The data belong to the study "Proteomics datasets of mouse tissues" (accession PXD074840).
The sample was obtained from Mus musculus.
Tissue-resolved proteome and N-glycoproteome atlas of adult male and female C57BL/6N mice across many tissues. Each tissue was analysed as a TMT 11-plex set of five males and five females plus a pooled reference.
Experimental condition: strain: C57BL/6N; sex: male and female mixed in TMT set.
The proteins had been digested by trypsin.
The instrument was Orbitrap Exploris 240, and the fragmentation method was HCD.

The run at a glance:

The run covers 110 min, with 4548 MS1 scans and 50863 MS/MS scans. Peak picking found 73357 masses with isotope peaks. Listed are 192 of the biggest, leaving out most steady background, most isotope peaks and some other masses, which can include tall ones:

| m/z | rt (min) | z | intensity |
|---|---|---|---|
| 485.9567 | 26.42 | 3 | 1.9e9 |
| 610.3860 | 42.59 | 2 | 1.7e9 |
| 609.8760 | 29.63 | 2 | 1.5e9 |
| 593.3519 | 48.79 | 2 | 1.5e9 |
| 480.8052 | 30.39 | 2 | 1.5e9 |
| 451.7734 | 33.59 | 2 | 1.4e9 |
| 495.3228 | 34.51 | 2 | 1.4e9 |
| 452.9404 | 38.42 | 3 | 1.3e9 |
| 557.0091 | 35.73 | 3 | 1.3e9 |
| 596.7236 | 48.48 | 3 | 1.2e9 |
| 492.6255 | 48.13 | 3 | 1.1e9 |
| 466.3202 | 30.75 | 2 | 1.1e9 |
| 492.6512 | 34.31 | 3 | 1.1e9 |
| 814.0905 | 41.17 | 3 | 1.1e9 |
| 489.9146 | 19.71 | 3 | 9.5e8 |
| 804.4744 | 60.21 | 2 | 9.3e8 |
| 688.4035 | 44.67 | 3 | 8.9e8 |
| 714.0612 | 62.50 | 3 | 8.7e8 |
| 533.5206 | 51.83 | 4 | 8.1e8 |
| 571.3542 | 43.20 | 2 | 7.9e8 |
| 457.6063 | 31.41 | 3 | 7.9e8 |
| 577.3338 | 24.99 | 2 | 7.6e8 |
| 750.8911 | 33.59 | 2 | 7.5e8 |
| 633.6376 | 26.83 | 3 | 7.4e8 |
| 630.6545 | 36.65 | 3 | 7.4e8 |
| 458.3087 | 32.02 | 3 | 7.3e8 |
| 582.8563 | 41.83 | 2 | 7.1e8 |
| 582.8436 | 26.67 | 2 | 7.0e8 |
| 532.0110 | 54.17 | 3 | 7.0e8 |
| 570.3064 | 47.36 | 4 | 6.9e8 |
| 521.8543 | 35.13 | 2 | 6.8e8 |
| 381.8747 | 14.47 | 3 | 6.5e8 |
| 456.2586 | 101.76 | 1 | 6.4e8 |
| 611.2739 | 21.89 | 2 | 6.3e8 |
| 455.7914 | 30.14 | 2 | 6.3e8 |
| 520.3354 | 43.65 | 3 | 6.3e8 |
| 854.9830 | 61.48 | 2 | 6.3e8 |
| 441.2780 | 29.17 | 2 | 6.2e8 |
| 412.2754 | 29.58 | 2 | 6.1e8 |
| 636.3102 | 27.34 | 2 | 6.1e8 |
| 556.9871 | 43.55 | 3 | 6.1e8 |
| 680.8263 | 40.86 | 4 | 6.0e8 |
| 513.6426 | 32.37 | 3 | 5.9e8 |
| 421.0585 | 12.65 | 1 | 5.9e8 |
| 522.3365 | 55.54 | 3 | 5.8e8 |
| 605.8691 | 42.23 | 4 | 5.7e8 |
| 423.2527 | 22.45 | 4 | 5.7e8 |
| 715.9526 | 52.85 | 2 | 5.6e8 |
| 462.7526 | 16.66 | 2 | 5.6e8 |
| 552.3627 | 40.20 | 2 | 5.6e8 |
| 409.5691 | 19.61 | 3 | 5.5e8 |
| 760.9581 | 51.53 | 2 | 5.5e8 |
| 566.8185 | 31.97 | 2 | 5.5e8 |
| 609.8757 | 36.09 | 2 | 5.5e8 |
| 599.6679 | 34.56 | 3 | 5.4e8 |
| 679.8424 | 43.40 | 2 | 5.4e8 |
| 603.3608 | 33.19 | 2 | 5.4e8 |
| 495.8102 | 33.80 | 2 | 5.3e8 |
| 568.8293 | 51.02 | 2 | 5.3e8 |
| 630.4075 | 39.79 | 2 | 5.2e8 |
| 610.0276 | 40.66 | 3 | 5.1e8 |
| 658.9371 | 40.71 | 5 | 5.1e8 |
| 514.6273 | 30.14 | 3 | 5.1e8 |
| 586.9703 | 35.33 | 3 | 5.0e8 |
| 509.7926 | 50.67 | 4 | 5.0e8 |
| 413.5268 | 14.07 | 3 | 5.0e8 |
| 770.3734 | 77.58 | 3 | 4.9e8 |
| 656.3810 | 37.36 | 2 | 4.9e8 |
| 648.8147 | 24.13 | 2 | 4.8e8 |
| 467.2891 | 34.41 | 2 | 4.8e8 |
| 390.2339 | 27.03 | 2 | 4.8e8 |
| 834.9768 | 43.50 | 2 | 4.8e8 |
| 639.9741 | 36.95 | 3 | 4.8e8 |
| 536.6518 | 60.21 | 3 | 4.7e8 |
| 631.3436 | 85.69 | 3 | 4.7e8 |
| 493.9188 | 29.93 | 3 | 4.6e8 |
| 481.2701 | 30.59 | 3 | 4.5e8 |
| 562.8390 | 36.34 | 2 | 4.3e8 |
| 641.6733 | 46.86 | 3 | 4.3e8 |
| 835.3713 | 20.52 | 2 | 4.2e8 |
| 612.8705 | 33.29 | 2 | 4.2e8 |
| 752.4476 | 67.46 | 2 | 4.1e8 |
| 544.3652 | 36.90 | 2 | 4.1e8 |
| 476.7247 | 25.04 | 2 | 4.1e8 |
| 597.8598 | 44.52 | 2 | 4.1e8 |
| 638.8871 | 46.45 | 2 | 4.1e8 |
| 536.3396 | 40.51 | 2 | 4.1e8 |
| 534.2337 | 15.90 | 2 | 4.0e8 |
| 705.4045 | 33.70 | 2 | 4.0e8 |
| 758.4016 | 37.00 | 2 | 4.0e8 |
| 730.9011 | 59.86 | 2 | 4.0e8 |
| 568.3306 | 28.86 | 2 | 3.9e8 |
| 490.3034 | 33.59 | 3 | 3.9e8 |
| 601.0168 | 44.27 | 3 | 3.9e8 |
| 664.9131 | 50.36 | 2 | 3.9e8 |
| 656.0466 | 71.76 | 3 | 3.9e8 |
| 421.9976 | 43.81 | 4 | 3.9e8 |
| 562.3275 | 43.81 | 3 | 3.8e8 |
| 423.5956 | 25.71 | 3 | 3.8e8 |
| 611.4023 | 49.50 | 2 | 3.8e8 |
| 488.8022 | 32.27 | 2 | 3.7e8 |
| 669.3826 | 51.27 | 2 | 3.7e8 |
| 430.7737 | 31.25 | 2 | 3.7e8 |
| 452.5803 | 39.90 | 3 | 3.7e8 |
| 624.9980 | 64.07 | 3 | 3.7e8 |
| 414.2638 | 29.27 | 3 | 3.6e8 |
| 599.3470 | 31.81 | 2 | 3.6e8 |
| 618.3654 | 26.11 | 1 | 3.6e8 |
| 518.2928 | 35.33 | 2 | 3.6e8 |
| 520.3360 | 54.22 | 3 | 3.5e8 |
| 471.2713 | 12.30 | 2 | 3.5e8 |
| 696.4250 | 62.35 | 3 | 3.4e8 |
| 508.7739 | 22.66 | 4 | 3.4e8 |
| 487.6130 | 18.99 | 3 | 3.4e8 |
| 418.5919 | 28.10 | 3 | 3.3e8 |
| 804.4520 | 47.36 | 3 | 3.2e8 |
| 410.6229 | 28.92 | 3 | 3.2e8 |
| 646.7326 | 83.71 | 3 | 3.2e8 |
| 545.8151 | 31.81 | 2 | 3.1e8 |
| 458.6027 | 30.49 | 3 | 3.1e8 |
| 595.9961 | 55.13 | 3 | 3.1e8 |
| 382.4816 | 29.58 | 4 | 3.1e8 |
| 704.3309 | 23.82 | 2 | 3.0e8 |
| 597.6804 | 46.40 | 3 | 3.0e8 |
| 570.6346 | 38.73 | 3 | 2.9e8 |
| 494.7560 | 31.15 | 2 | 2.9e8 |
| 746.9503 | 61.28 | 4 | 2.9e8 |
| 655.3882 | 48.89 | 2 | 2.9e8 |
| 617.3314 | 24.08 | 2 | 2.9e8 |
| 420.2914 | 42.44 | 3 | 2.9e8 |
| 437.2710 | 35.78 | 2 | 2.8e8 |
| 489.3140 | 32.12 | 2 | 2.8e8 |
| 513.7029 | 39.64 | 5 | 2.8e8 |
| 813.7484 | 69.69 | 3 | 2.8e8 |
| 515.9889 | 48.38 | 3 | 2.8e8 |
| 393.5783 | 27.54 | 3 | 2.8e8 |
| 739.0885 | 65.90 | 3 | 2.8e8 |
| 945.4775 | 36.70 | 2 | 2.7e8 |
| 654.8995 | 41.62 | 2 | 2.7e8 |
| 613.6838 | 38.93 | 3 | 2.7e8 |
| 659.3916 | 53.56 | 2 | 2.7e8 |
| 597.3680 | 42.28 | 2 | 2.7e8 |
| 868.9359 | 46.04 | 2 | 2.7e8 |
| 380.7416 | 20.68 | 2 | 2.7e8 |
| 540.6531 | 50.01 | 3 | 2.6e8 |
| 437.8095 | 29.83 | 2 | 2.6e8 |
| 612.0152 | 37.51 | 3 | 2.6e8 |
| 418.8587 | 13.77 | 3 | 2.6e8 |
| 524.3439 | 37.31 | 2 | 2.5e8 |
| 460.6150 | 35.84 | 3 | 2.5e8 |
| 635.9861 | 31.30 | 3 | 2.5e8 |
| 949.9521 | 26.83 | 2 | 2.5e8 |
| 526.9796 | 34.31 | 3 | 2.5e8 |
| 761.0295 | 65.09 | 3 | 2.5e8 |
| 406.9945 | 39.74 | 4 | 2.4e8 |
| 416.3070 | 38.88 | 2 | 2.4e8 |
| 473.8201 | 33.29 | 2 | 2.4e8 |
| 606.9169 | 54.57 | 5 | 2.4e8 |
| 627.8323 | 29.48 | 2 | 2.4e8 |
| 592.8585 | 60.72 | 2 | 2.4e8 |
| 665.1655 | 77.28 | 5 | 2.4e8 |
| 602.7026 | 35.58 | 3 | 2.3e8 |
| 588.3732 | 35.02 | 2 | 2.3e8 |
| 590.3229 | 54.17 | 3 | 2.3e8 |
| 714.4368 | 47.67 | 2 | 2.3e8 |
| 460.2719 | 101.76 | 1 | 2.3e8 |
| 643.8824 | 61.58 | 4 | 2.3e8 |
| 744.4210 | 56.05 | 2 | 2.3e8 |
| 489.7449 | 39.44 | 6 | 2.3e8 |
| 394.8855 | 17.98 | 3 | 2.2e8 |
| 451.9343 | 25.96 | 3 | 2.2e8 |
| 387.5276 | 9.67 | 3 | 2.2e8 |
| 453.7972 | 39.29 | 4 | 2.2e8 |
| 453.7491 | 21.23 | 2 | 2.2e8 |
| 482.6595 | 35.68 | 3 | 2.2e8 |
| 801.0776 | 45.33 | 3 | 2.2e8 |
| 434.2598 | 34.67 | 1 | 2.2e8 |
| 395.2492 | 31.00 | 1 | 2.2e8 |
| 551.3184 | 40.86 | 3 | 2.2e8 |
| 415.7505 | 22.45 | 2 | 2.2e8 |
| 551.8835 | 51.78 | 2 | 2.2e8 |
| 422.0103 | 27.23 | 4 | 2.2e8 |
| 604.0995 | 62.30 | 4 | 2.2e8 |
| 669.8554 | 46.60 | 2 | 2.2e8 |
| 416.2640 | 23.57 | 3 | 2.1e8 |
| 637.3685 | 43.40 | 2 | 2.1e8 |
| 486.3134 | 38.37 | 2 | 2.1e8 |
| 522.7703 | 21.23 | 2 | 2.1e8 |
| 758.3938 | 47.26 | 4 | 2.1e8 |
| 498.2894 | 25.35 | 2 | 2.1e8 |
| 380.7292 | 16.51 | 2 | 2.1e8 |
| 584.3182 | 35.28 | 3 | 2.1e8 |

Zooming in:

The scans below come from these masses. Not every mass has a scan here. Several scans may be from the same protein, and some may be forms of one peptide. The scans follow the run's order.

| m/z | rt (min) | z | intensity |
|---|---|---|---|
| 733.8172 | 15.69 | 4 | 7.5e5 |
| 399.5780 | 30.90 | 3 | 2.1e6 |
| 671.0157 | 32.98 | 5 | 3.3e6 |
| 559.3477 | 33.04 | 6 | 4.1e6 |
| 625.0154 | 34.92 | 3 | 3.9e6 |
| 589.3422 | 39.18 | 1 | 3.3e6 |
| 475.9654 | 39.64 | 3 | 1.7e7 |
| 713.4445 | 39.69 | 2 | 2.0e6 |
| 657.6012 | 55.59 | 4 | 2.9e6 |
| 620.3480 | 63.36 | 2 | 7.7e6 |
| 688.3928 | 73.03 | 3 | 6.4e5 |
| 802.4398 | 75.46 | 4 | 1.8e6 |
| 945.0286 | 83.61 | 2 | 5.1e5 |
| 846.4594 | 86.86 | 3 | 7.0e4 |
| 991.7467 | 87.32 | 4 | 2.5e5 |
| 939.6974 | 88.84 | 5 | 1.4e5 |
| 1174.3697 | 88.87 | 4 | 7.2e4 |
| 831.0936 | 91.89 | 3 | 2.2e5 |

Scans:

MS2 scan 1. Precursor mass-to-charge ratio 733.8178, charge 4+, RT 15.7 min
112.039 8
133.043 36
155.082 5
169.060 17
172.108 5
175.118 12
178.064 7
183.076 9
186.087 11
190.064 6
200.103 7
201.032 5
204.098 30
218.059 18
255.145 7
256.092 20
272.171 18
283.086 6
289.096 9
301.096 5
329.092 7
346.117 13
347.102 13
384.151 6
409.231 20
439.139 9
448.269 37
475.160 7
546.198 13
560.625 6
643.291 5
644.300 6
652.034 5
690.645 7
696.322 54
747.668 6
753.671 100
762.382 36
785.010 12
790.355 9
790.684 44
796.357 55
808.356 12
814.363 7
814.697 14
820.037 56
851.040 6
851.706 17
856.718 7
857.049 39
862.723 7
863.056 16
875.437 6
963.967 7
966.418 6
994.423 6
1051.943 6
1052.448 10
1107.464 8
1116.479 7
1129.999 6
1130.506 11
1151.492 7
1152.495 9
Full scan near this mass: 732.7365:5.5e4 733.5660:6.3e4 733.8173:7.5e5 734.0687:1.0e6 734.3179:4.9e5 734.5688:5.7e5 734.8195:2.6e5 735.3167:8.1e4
Matched peaks: 175.118 y1, 272.171 y2, 409.231 y3, 448.269 y5(2+), 762.382 y11(2+), 560.625 y12(3+), 963.967 y14(2+), 696.322 y15(3+), 1129.999 y17(2+), 753.671 y17(3+), 796.357 y18(3+), 820.037 y19(3+), 862.723 y20(3+), 347.102 b3, 475.160 b4, 546.198 b5, 255.145 y2-17, 875.437 y13-17(2+), 169.060 b2-18, 329.092 b3-18, 172.108 int QA-28, 186.087 int QG, 190.064 int GC(+57.02)-28, 200.103 int QA, 218.059 int GC(+57.02), 289.096 int C(+57.02)Q, 346.117 int GC(+57.02)Q, 133.043 imm(C(cam)), 863.056 y20(3+) 13C, 1130.506 y17(2+) 13C
Leading candidate: (+42.01)-SGC(+57.02)QAQGDC(+57.02)C(+57.02)SRPC(+57.02)GAQDK(+229.16)EHPR [confident, 99%]

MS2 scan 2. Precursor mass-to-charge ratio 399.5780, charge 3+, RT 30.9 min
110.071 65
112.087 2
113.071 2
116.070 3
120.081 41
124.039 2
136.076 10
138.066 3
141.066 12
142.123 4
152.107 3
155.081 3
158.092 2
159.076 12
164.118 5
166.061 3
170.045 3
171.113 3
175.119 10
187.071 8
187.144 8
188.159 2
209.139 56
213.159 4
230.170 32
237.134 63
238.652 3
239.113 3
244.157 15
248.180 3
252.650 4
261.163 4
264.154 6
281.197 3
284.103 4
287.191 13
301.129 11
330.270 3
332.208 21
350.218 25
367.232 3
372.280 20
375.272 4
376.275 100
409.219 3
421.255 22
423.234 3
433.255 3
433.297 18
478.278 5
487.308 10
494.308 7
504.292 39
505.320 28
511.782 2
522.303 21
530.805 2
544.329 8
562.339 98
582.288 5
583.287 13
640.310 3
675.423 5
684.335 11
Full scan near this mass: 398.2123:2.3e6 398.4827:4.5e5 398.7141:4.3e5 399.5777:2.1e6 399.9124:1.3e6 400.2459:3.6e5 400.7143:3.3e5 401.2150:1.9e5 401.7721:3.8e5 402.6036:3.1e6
Matched peaks: 376.275 y1, 505.320 y2, 562.339 y3, 675.423 y4, 237.134 b2, 350.218 b3, 421.255 b4, 522.303 b5, 487.308 y2-18, 244.157 y2-18(2+), 544.329 y3-18, 332.208 b3-18, 504.292 b5-18, 252.650 b5-18(2+), 209.139 a2, 494.308 a5, 159.076 int GE-28, 171.113 int LG, 187.071 int GE, 213.159 int VL, 110.071 imm(H), 230.170 intact tag
Leading candidate: HVLATLGEK(+229.16) [confident, 99%]

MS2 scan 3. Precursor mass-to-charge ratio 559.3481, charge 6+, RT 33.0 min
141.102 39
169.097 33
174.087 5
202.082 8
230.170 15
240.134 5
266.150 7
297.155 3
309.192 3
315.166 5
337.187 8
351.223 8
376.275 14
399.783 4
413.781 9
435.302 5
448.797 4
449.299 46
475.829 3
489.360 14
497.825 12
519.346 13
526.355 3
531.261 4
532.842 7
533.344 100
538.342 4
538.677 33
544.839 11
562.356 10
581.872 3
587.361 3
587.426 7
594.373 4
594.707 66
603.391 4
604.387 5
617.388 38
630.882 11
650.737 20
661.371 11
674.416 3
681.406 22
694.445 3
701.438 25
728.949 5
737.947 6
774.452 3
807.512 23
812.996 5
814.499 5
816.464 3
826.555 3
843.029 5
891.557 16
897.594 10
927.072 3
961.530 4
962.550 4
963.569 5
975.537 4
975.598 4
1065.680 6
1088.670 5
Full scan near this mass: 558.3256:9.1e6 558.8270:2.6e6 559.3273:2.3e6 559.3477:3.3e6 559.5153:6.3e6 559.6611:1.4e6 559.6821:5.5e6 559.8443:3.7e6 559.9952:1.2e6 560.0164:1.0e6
Matched peaks: 376.275 y1, 1088.670 y5, 544.839 y5(2+), 807.512 y8(2+), 538.677 y8(3+), 843.029 y9(2+), 562.356 y9(3+), 891.557 y10(2+), 594.707 y10(3+), 927.072 y11(2+), 975.598 y12(2+), 650.737 y12(3+), 674.416 y13(3+), 587.426 b1, 826.555 b4, 413.781 b4(2+), 897.594 b5, 449.299 b5(2+), 497.825 b6(2+), 1065.680 b7, 533.344 b7(2+), 581.872 b8(2+), 617.388 b9(2+), 701.438 b11(2+), 141.102 int PA-28, 169.097 int PA, 240.134 int PAA, 266.150 int PAP, 337.187 int APAP, 526.355 int PAK(+229.16), 694.445 int PAPAK(+229.16), 230.170 intact tag
Leading candidate: (+229.16)-K(+229.16)PAAAPAPAPAPAPAPAK(+229.16)PK(+229.16)EEK(+229.16) [confident, 99%]

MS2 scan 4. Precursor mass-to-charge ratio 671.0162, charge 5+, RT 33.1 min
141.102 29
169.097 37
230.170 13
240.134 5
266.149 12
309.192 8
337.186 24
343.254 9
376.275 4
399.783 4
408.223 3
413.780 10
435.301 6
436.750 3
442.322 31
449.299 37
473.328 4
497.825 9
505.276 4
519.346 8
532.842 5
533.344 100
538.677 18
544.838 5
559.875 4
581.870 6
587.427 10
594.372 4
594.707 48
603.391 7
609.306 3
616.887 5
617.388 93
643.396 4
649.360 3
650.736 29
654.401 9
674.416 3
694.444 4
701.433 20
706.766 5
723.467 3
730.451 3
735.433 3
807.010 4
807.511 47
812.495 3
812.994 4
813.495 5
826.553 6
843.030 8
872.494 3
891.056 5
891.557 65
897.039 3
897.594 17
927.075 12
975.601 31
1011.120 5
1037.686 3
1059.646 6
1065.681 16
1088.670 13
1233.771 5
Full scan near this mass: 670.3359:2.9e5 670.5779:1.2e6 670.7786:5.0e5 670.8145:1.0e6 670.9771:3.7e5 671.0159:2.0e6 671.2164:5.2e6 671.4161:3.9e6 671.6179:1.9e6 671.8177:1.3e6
The same neutral mass as scan 3, at another charge and at about the same time. The peaks in common include that scan's y8(3+), y9(2+), y10(2+), y10(3+), y11(2+), y12(2+), y12(3+) and y13(3+).
Matched peaks: 376.275 y1, 1088.670 y5, 544.838 y5(2+), 723.467 y6(2+), 807.511 y8(2+), 538.677 y8(3+), 843.030 y9(2+), 891.557 y10(2+), 594.707 y10(3+), 927.075 y11(2+), 975.601 y12(2+), 650.736 y12(3+), 1011.120 y13(2+), 674.416 y13(3+), 1059.646 y14(2+), 706.766 y14(3+), 730.451 y15(3+), 587.427 b1, 826.553 b4, 413.780 b4(2+), 897.594 b5, 449.299 b5(2+), 497.825 b6(2+), 1065.681 b7, 533.344 b7(2+), 581.870 b8(2+), 1233.771 b9, 617.388 b9(2+), 701.433 b11(2+), 1037.686 a7, 141.102 int PA-28, 169.097 int PA, 240.134 int PAA, 266.149 int PAP, 337.186 int APAP, 408.223 int PAAAP, 505.276 int PAPAPA, 694.444 int PAPAK(+229.16), 230.170 intact tag
Leading candidate: (+229.16)-K(+229.16)PAAAPAPAPAPAPAPAK(+229.16)PK(+229.16)EEK(+229.16) [confident, 99%]

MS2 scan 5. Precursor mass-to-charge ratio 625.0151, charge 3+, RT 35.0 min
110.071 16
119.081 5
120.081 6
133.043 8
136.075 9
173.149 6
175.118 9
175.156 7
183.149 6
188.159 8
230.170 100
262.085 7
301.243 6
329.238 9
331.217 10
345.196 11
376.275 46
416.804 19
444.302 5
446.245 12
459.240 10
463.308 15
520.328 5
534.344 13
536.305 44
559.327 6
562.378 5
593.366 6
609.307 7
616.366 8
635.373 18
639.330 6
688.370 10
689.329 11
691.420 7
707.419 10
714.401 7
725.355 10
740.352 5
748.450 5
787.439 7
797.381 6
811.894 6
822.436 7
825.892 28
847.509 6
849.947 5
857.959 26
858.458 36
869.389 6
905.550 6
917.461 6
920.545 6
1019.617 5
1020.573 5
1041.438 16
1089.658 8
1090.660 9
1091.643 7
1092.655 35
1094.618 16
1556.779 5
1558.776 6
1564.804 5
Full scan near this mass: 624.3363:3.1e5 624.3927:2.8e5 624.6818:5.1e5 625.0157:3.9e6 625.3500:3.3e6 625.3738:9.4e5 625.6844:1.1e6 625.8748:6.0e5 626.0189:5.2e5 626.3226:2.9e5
Matched peaks: 376.275 y1, 416.804 y3(2+), 714.401 y8(2+), 446.245 b2, 609.307 b3, 740.352 b4, 869.389 b5, 1041.438 b7, 136.075 imm(Y), 230.170 intact tag
Leading candidate: (+229.16)-SEYMEGDVK(+229.16)K(+229.16) [confident, 99%]

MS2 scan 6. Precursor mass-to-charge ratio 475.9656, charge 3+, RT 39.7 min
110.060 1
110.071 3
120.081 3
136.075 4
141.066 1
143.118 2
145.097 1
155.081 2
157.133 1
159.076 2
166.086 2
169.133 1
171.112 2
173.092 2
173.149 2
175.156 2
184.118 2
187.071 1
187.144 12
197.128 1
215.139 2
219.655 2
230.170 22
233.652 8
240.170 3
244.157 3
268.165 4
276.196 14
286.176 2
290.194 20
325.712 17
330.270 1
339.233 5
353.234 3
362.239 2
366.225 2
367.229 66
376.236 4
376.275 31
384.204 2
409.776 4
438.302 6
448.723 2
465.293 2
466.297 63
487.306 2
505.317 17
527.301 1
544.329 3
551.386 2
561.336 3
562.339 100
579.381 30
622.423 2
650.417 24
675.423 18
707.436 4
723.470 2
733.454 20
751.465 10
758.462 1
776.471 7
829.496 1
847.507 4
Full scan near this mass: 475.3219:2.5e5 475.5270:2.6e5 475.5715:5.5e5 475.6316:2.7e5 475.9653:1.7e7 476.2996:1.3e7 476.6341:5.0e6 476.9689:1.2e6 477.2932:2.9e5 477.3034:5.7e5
Against scan 2, this peptide measures about 229.16 Da heavier. The peaks in common include scan 2's y1, y2, y3 and y4. Shifted by that mass: scan 2's b2 to 466.297, b3 to 579.381, b4 to 650.417, b5 to 751.465.
Matched peaks: 376.275 y1, 505.317 y2, 562.339 y3, 675.423 y4, 776.471 y5, 847.507 y6, 367.229 b1, 184.118 b1(2+), 466.297 b2, 233.652 b2(2+), 579.381 b3, 290.194 b3(2+), 650.417 b4, 325.712 b4(2+), 751.465 b5, 376.236 b5(2+), 487.306 y2-18, 244.157 y2-18(2+), 544.329 y3-18, 758.462 y5-18, 829.496 y6-18, 733.454 b5-18, 339.233 a1, 438.302 a2, 551.386 a3, 622.423 a4, 723.470 a5, 143.118 int LG-28, 145.097 int AT-28, 155.081 int AT-18, 159.076 int GE-28, 171.112 int LG, 173.092 int AT, 187.071 int GE, 187.144 int TL-28, 197.128 int TL-18, 215.139 int TL, 268.165 int LAT-18, 286.176 int LAT, 110.071 imm(H), 230.170 intact tag
Leading candidate: (+229.16)-HVLATLGEK(+229.16) [confident, 99%]

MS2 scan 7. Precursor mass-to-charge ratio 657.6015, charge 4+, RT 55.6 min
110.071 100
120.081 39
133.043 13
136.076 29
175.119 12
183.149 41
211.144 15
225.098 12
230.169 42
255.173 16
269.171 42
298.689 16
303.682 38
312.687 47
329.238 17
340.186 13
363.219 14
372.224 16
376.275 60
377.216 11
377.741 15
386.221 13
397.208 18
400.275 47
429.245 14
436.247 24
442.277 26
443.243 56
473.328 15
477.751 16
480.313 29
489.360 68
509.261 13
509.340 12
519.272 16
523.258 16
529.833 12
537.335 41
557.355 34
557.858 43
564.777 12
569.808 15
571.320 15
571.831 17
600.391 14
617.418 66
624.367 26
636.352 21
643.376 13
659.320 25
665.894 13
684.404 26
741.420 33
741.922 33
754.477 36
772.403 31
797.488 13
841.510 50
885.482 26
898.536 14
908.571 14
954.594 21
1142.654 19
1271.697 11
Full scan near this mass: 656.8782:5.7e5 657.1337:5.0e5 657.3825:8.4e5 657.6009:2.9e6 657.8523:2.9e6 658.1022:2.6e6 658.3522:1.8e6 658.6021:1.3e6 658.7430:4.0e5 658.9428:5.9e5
Matched peaks: 376.275 y1, 489.360 y2, 617.418 y3, 754.477 y4, 377.741 y4(2+), 841.510 y5, 954.594 y6, 1142.654 y8, 571.831 y8(2+), 1271.697 y9, 636.352 y9(2+), 741.420 y11(2+), 329.238 b1, 400.275 b2, 537.335 b3, 269.171 b3(2+), 624.367 b4, 312.687 b4(2+), 386.221 b5(2+), 885.482 b6, 443.243 b6(2+), 523.258 b7(2+), 600.391 y3-17, 303.682 b4-18(2+), 377.216 b5-18(2+), 564.777 b8-18(2+), 509.340 a3, 183.149 int PI-28, 211.144 int PI, 225.098 int HS, 340.186 int PIE, 397.208 int PIEG, 110.071 imm(H), 120.081 imm(F), 133.043 imm(C(cam)), 230.169 intact tag, 741.922 y11(2+) 13C
Leading candidate: (+229.16)-VAHSFNC(+57.02)TPIEGMLSHQLK(+229.16) [confident, 99%]

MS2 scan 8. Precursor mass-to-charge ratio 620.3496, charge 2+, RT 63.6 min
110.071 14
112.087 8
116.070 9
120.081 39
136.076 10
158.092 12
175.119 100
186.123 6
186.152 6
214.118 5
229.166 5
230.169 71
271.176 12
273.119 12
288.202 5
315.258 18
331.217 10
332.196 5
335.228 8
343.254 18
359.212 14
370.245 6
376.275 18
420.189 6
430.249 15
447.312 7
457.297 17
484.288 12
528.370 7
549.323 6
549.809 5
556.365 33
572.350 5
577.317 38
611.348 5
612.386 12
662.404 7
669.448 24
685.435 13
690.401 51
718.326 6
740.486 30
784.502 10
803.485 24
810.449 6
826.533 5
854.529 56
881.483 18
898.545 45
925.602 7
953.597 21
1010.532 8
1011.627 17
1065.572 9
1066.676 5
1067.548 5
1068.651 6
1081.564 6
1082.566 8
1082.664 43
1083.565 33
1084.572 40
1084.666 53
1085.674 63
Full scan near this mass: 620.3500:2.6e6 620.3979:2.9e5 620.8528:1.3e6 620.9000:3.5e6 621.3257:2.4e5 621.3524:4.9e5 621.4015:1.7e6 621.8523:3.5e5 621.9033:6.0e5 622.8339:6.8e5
Matched peaks: 175.119 y1, 332.196 y5(2+), 810.449 y6, 881.483 y7, 359.212 b1, 430.249 b2, 577.317 b3, 690.401 b4, 803.485 b5, 1065.572 b7, 158.092 y1-17, 273.119 y2-17, 420.189 y3-17, 331.217 a1, 549.323 a3, 662.404 a4, 611.348 p-18(2+), 112.087 imm(R-17), 120.081 imm(F), 230.169 intact tag
Leading candidate: (+229.16)-EAFLLFDR [confident, 99%]
Looks chimeric with: (+229.16)-LNVLANVIR/2 at m/z 620.90, with 288.202 y2, 457.297 b2, 556.365 b3, 572.350 y5, 669.448 b4, 685.435 y6, 740.486 b5, 784.502 y7, 854.529 b6, 898.545 y8, 953.597 b7, 1066.676 b8

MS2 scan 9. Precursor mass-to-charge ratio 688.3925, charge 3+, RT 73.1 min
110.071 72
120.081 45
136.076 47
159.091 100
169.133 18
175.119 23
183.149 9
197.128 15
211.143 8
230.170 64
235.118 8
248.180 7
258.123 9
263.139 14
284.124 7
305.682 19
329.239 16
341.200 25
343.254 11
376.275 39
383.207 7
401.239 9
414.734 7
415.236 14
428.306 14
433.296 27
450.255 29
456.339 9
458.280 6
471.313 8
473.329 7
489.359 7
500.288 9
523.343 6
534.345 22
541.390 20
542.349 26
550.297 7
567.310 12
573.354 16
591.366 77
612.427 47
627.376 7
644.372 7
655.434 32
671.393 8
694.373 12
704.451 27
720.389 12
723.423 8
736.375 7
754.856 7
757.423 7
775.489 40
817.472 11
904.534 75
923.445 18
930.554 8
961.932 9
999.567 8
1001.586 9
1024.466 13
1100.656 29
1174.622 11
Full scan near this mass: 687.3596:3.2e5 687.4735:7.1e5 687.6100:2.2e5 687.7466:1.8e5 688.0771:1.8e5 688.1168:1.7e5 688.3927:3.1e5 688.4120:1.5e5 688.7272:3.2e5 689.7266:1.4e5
Matched peaks: 175.119 y1, 573.354 y4, 817.472 y6, 930.554 y7, 1174.622 y9, 343.254 b1, 471.313 b3, 542.349 b4, 655.434 b5, 567.310 b9(2+), 110.071 imm(H), 120.081 imm(F), 159.091 imm(W), 230.170 intact tag
Leading candidate: (+229.16)-LAGALPHEDLPFWLVR [confident, 99%]

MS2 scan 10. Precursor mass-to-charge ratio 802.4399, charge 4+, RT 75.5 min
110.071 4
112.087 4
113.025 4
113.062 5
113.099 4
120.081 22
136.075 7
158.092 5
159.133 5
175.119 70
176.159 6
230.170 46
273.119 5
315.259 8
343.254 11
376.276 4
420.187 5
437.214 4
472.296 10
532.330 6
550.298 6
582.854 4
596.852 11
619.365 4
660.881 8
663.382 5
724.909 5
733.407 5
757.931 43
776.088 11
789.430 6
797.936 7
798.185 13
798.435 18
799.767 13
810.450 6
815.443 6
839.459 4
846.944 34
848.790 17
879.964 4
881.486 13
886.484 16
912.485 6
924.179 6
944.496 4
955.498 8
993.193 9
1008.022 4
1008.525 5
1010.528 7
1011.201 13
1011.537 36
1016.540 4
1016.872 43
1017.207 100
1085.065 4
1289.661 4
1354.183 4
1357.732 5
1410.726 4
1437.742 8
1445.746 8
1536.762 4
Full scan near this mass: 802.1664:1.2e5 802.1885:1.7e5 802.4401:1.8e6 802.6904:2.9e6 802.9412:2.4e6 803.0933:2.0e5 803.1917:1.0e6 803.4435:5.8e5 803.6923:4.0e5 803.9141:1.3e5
Compared with scan 8, the neutral mass is about 1967.05 Da heavier. Recurring here: scan 8's y1, y6 and y7.
Matched peaks: 175.119 y1, 437.214 y3, 550.298 y4, 663.382 y5, 810.450 y6, 881.486 y7, 1010.528 y8, 757.931 y10(2+), 815.443 y11(2+), 879.964 y12(2+), 1008.022 y14(2+), 912.485 y18(3+), 955.498 y19(3+), 343.254 b1, 472.296 b2, 619.365 b3, 532.330 b5(2+), 596.852 b6(2+), 660.881 b7(2+), 724.909 b8(2+), 789.430 b9(2+), 846.944 b10(2+), 776.088 b13(3+), 799.767 b14(3+), 848.790 b15(3+), 886.484 b16(3+), 924.179 b17(3+), 1011.537 b19(3+), 158.092 y1-17, 273.119 y2-17, 420.187 y3-17, 315.259 a1, 797.936 p-18(4+), 798.185 p-17(4+), 112.087 imm(R-17), 120.081 imm(F), 230.170 intact tag, 798.435 p-17(4+) 13C, 1008.525 y14(2+) 13C
Leading candidate: (+229.16)-IEFSK(+229.16)EQQEDFK(+229.16)EAFLLFDR [confident, 99%]

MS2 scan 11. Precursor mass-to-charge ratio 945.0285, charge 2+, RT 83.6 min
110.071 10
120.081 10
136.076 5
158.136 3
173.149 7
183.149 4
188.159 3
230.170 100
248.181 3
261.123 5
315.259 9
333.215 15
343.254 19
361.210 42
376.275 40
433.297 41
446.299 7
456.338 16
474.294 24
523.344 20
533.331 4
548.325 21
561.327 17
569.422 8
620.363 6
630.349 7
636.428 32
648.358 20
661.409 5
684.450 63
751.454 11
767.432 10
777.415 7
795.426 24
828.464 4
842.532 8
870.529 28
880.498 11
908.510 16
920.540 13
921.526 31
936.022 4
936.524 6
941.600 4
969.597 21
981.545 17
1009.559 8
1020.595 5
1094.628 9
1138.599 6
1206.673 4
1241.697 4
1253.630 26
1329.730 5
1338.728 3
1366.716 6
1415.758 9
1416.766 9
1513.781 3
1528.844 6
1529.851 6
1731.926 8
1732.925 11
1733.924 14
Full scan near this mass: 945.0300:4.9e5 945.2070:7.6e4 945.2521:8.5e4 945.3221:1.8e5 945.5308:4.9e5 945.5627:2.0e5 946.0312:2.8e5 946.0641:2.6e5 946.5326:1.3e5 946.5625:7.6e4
Matched peaks: 376.275 y1, 523.344 y2, 636.428 y3, 751.454 y4, 880.498 y5, 981.545 y6, 1094.628 y7, 1241.697 y8, 1415.758 y10, 1528.844 y11, 361.210 b1, 474.294 b2, 561.327 b3, 648.358 b4, 795.426 b5, 908.510 b6, 1009.559 b7, 1138.599 b8, 1253.630 b9, 1366.716 b10, 1513.781 b11, 630.349 b4-18, 777.415 b5-18, 333.215 a1, 446.299 a2, 533.331 a3, 620.363 a4, 767.432 a5, 936.022 p-18(2+), 120.081 imm(F), 230.170 intact tag, 936.524 p-18(2+) 13C, 1416.766 y10 13C, 1529.851 y11 13C
Leading candidate: (+229.16)-MLSSFLTEDLFK(+229.16) [confident, 99%]

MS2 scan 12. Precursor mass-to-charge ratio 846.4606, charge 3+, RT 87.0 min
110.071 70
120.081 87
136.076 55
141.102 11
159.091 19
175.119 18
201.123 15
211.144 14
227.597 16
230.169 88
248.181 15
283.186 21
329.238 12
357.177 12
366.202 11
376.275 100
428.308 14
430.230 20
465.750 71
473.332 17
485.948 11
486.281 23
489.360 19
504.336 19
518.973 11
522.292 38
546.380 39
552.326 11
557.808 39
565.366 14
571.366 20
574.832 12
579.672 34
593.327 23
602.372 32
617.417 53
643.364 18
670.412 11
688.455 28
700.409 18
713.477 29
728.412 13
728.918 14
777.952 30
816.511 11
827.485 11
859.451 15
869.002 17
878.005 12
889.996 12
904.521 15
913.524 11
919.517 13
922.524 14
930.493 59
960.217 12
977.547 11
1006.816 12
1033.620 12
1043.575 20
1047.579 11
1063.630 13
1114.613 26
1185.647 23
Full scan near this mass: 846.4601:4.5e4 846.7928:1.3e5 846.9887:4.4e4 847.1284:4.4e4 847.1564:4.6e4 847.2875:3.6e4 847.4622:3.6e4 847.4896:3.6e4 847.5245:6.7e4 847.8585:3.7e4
Matched peaks: 376.275 y1, 489.360 y2, 546.380 y3, 617.417 y4, 688.455 y5, 816.511 y6, 1047.579 y8, 571.366 b3, 859.451 b5, 930.493 b6, 1043.575 b7, 1114.613 b8, 1185.647 b9, 136.076 imm(Y), 230.169 intact tag
Leading candidate: (+229.16)-DILC(+57.02)QALAAYAAAC(+57.02)QAAGIK(+229.16) [confident, 99%]

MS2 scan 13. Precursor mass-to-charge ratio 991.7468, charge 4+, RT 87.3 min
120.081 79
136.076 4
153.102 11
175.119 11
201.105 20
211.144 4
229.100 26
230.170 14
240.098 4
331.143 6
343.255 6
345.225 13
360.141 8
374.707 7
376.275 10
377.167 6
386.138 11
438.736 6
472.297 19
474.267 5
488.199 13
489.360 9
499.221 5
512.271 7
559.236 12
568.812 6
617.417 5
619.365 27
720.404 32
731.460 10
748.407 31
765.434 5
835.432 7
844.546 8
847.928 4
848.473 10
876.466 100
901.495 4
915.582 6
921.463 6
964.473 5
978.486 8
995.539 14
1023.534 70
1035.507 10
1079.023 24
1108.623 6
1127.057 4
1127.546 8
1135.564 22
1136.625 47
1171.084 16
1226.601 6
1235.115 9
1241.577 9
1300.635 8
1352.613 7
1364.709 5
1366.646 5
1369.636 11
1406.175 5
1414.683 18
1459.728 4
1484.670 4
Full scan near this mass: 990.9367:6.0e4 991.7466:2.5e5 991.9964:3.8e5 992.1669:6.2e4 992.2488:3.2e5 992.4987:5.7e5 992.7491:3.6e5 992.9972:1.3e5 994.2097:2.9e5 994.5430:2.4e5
Matched peaks: 175.119 y1, 345.225 y3, 474.267 y4, 720.404 y6, 835.432 y7, 964.473 y8, 1127.546 y9, 1241.577 y11, 1369.636 y12, 1484.670 y13, 921.463 y14(2+), 978.486 y15(2+), 1035.507 y16(2+), 1079.023 y17(2+), 1135.564 y18(2+), 1171.084 y19(2+), 1235.115 y20(2+), 1300.635 y21(2+), 1414.683 y23(2+), 343.255 b1, 472.297 b2, 619.365 b3, 748.407 b4, 876.466 b5, 1023.534 b6, 1136.625 b7, 1364.709 b9, 1352.613 y12-17, 1127.057 y18-17(2+), 1226.601 y20-17(2+), 1406.175 y23-17(2+), 848.473 a5, 995.539 a6, 1108.623 a7, 201.105 int PM-28, 211.144 int LP, 229.100 int PM, 331.143 int MQA, 360.141 int PMM, 488.199 int PMMQ, 559.236 int PMMQA, 120.081 imm(F), 136.076 imm(Y), 230.170 intact tag
Leading candidate: (+229.16)-IEFEQFLPMMQAISNNK(+229.16)DQGGYEDFVEGLR [confident, 99%]

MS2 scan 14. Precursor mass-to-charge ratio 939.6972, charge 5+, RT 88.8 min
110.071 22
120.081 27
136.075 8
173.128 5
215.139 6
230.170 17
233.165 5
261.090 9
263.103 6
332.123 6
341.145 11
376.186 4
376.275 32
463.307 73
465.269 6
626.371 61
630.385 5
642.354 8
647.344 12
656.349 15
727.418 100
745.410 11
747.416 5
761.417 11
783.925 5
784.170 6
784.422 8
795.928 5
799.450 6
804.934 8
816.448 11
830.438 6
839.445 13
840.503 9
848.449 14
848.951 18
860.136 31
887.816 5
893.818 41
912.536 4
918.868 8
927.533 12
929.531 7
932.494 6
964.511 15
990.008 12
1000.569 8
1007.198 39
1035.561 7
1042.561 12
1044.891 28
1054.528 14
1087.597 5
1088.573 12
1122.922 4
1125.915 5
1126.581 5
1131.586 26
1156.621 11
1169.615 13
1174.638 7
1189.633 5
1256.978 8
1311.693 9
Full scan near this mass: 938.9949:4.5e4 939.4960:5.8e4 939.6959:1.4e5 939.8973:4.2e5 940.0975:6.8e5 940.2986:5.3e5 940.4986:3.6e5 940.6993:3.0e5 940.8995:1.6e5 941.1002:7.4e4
Matched peaks: 376.275 y1, 463.307 y2, 626.371 y3, 727.418 y4, 840.503 y5, 927.533 y6, 1042.561 y7, 1189.633 y8, 630.385 b4, 745.410 b5, 816.448 b6, 929.531 b7, 1000.569 b8, 1087.597 b9, 1174.638 b10, 1311.693 b11, 656.349 b11(2+), 761.417 b13(2+), 804.934 b14(2+), 848.449 b15(2+), 932.494 b17(2+), 990.008 b18(2+), 1054.528 b19(2+), 860.136 b21(3+), 893.818 b22(3+), 964.511 b24(3+), 1007.198 b25(3+), 1044.891 b26(3+), 1088.573 b27(3+), 1131.586 b28(3+), 1156.621 b10-18, 647.344 b11-18(2+), 795.928 b14-18(2+), 839.445 b15-18(2+), 215.139 int IT, 261.090 int ME, 263.103 int FD, 341.145 int PDQ, 376.186 int LFD, 110.071 imm(H), 120.081 imm(F), 136.075 imm(Y), 230.170 intact tag, 848.951 b15(2+) 13C
Leading candidate: (+229.16)-VMAVDALASSHPLSSPADEIK(+229.16)TPDQIMELFDSITYSK(+229.16) [confident, 99%]

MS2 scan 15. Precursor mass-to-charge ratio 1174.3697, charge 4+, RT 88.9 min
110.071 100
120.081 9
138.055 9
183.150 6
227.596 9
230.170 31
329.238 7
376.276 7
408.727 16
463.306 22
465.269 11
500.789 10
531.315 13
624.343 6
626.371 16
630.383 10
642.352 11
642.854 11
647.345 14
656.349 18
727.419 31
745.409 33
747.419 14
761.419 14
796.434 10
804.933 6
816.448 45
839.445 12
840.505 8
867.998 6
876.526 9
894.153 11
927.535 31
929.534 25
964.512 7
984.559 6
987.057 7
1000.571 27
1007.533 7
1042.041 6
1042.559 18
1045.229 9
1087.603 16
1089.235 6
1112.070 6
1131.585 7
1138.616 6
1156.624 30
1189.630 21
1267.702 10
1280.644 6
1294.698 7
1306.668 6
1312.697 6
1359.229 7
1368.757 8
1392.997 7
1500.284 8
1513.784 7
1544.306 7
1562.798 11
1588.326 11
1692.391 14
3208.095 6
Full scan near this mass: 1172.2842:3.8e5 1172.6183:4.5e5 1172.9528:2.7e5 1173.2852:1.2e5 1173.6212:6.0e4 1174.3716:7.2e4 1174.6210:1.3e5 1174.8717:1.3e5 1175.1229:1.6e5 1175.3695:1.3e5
The same neutral mass as scan 14, at another charge and at about the same time. Recurring here: that scan's y1, y2, y3, y4, y5, y6, y7 and y8.
Matched peaks: 376.276 y1, 463.306 y2, 626.371 y3, 727.419 y4, 840.505 y5, 927.535 y6, 1042.559 y7, 1189.630 y8, 1562.798 y11, 1500.284 y22(2+), 1692.391 y26(2+), 329.238 b1, 531.315 b3, 630.383 b4, 745.409 b5, 816.448 b6, 929.534 b7, 1000.571 b8, 1087.603 b9, 656.349 b11(2+), 761.419 b13(2+), 804.933 b14(2+), 964.512 b24(3+), 1131.585 b28(3+), 642.854 y9-18(2+), 1156.624 b10-18, 647.345 b11-18(2+), 839.445 b15-18(2+), 110.071 imm(H), 120.081 imm(F), 230.170 intact tag
Leading candidate: (+229.16)-VMAVDALASSHPLSSPADEIK(+229.16)TPDQIMELFDSITYSK(+229.16) [confident, 99%]

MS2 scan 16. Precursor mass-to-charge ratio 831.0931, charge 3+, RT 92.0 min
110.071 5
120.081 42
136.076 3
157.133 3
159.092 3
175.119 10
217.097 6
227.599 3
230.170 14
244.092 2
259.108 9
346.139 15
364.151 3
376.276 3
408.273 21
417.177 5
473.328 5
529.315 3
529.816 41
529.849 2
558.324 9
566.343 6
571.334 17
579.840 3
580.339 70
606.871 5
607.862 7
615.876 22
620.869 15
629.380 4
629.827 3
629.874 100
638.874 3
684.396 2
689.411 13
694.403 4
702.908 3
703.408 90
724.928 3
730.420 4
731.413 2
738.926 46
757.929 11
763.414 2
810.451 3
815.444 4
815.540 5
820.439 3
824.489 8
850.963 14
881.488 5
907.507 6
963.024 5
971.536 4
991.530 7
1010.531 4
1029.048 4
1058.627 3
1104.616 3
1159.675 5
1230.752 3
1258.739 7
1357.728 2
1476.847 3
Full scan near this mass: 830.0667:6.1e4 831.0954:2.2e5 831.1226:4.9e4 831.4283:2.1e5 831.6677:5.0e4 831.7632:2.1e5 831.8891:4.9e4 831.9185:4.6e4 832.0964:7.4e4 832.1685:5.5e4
Compared with scan 8, this peptide measures about 1251.57 Da heavier. Shared peaks include that scan's y1, y6 and y7.
Matched peaks: 175.119 y1, 810.451 y6, 881.488 y7, 1010.531 y8, 684.396 y9(2+), 757.929 y10(2+), 815.444 y11(2+), 850.963 y12(2+), 907.507 y13(2+), 971.536 y14(2+), 1029.048 y15(2+), 364.151 b3, 963.024 y14-17(2+), 259.108 b2-18, 346.139 b3-18, 417.177 b4-18, 120.081 imm(F), 230.170 intact tag
Leading candidate: (+42.01)-SFSADQIADFK(+229.16)EAFLLFDR [confident, 99%]

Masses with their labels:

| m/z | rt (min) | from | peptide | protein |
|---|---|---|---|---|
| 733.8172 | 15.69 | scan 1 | (+42.01)-SGC(+57.02)QAQGDC(+57.02)C(+57.02)SRPC(+57.02)GAQDK(+229.16)EHPR | Apip |
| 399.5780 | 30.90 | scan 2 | HVLATLGEK(+229.16) | Myl1 (or a close relative) |
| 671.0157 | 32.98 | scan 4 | (+229.16)-K(+229.16)PAAAPAPAPAPAPAPAK(+229.16)PK(+229.16)EEK(+229.16) | Myl1 |
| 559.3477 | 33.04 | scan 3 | (+229.16)-K(+229.16)PAAAPAPAPAPAPAPAK(+229.16)PK(+229.16)EEK(+229.16) | Myl1 |
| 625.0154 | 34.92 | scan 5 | (+229.16)-SEYMEGDVK(+229.16)K(+229.16) | Anpep |
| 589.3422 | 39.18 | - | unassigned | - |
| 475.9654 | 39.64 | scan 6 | (+229.16)-HVLATLGEK(+229.16) | Myl1 (or a close relative) |
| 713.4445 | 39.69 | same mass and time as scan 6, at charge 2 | (+229.16)-HVLATLGEK(+229.16) | Myl1 (or a close relative) |
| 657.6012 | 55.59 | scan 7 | (+229.16)-VAHSFNC(+57.02)TPIEGMLSHQLK(+229.16) | Pa2g4 |
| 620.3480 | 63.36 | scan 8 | (+229.16)-EAFLLFDR | Myl1 (or a close relative) |
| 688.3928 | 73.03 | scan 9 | (+229.16)-LAGALPHEDLPFWLVR | Lmf2 |
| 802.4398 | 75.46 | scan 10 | (+229.16)-IEFSK(+229.16)EQQEDFK(+229.16)EAFLLFDR | Myl1 |
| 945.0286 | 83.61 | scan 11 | (+229.16)-MLSSFLTEDLFK(+229.16) | Anpep |
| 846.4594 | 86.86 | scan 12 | (+229.16)-DILC(+57.02)QALAAYAAAC(+57.02)QAAGIK(+229.16) | Fcgbp |
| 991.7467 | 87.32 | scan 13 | (+229.16)-IEFEQFLPMMQAISNNK(+229.16)DQGGYEDFVEGLR | Myl1 |
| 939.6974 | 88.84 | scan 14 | (+229.16)-VMAVDALASSHPLSSPADEIK(+229.16)TPDQIMELFDSITYSK(+229.16) | Anpep |
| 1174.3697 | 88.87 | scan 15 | (+229.16)-VMAVDALASSHPLSSPADEIK(+229.16)TPDQIMELFDSITYSK(+229.16) | Anpep |
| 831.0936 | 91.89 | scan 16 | (+42.01)-SFSADQIADFK(+229.16)EAFLLFDR | a variant or close relative of Myl1 |

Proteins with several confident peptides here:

- Scans 2, 3, 4, 6, 8, 10, 13 and 16: 6 peptides of Myosin light chain 1/3, skeletal muscle isoform (Myl1, P05977) or of its close relatives.
- Scans 5, 11, 14 and 15: 3 peptides of Aminopeptidase N (Anpep, P97449). These scans cover residues 196-205, 442-478 and 485-496 of its 966 residues.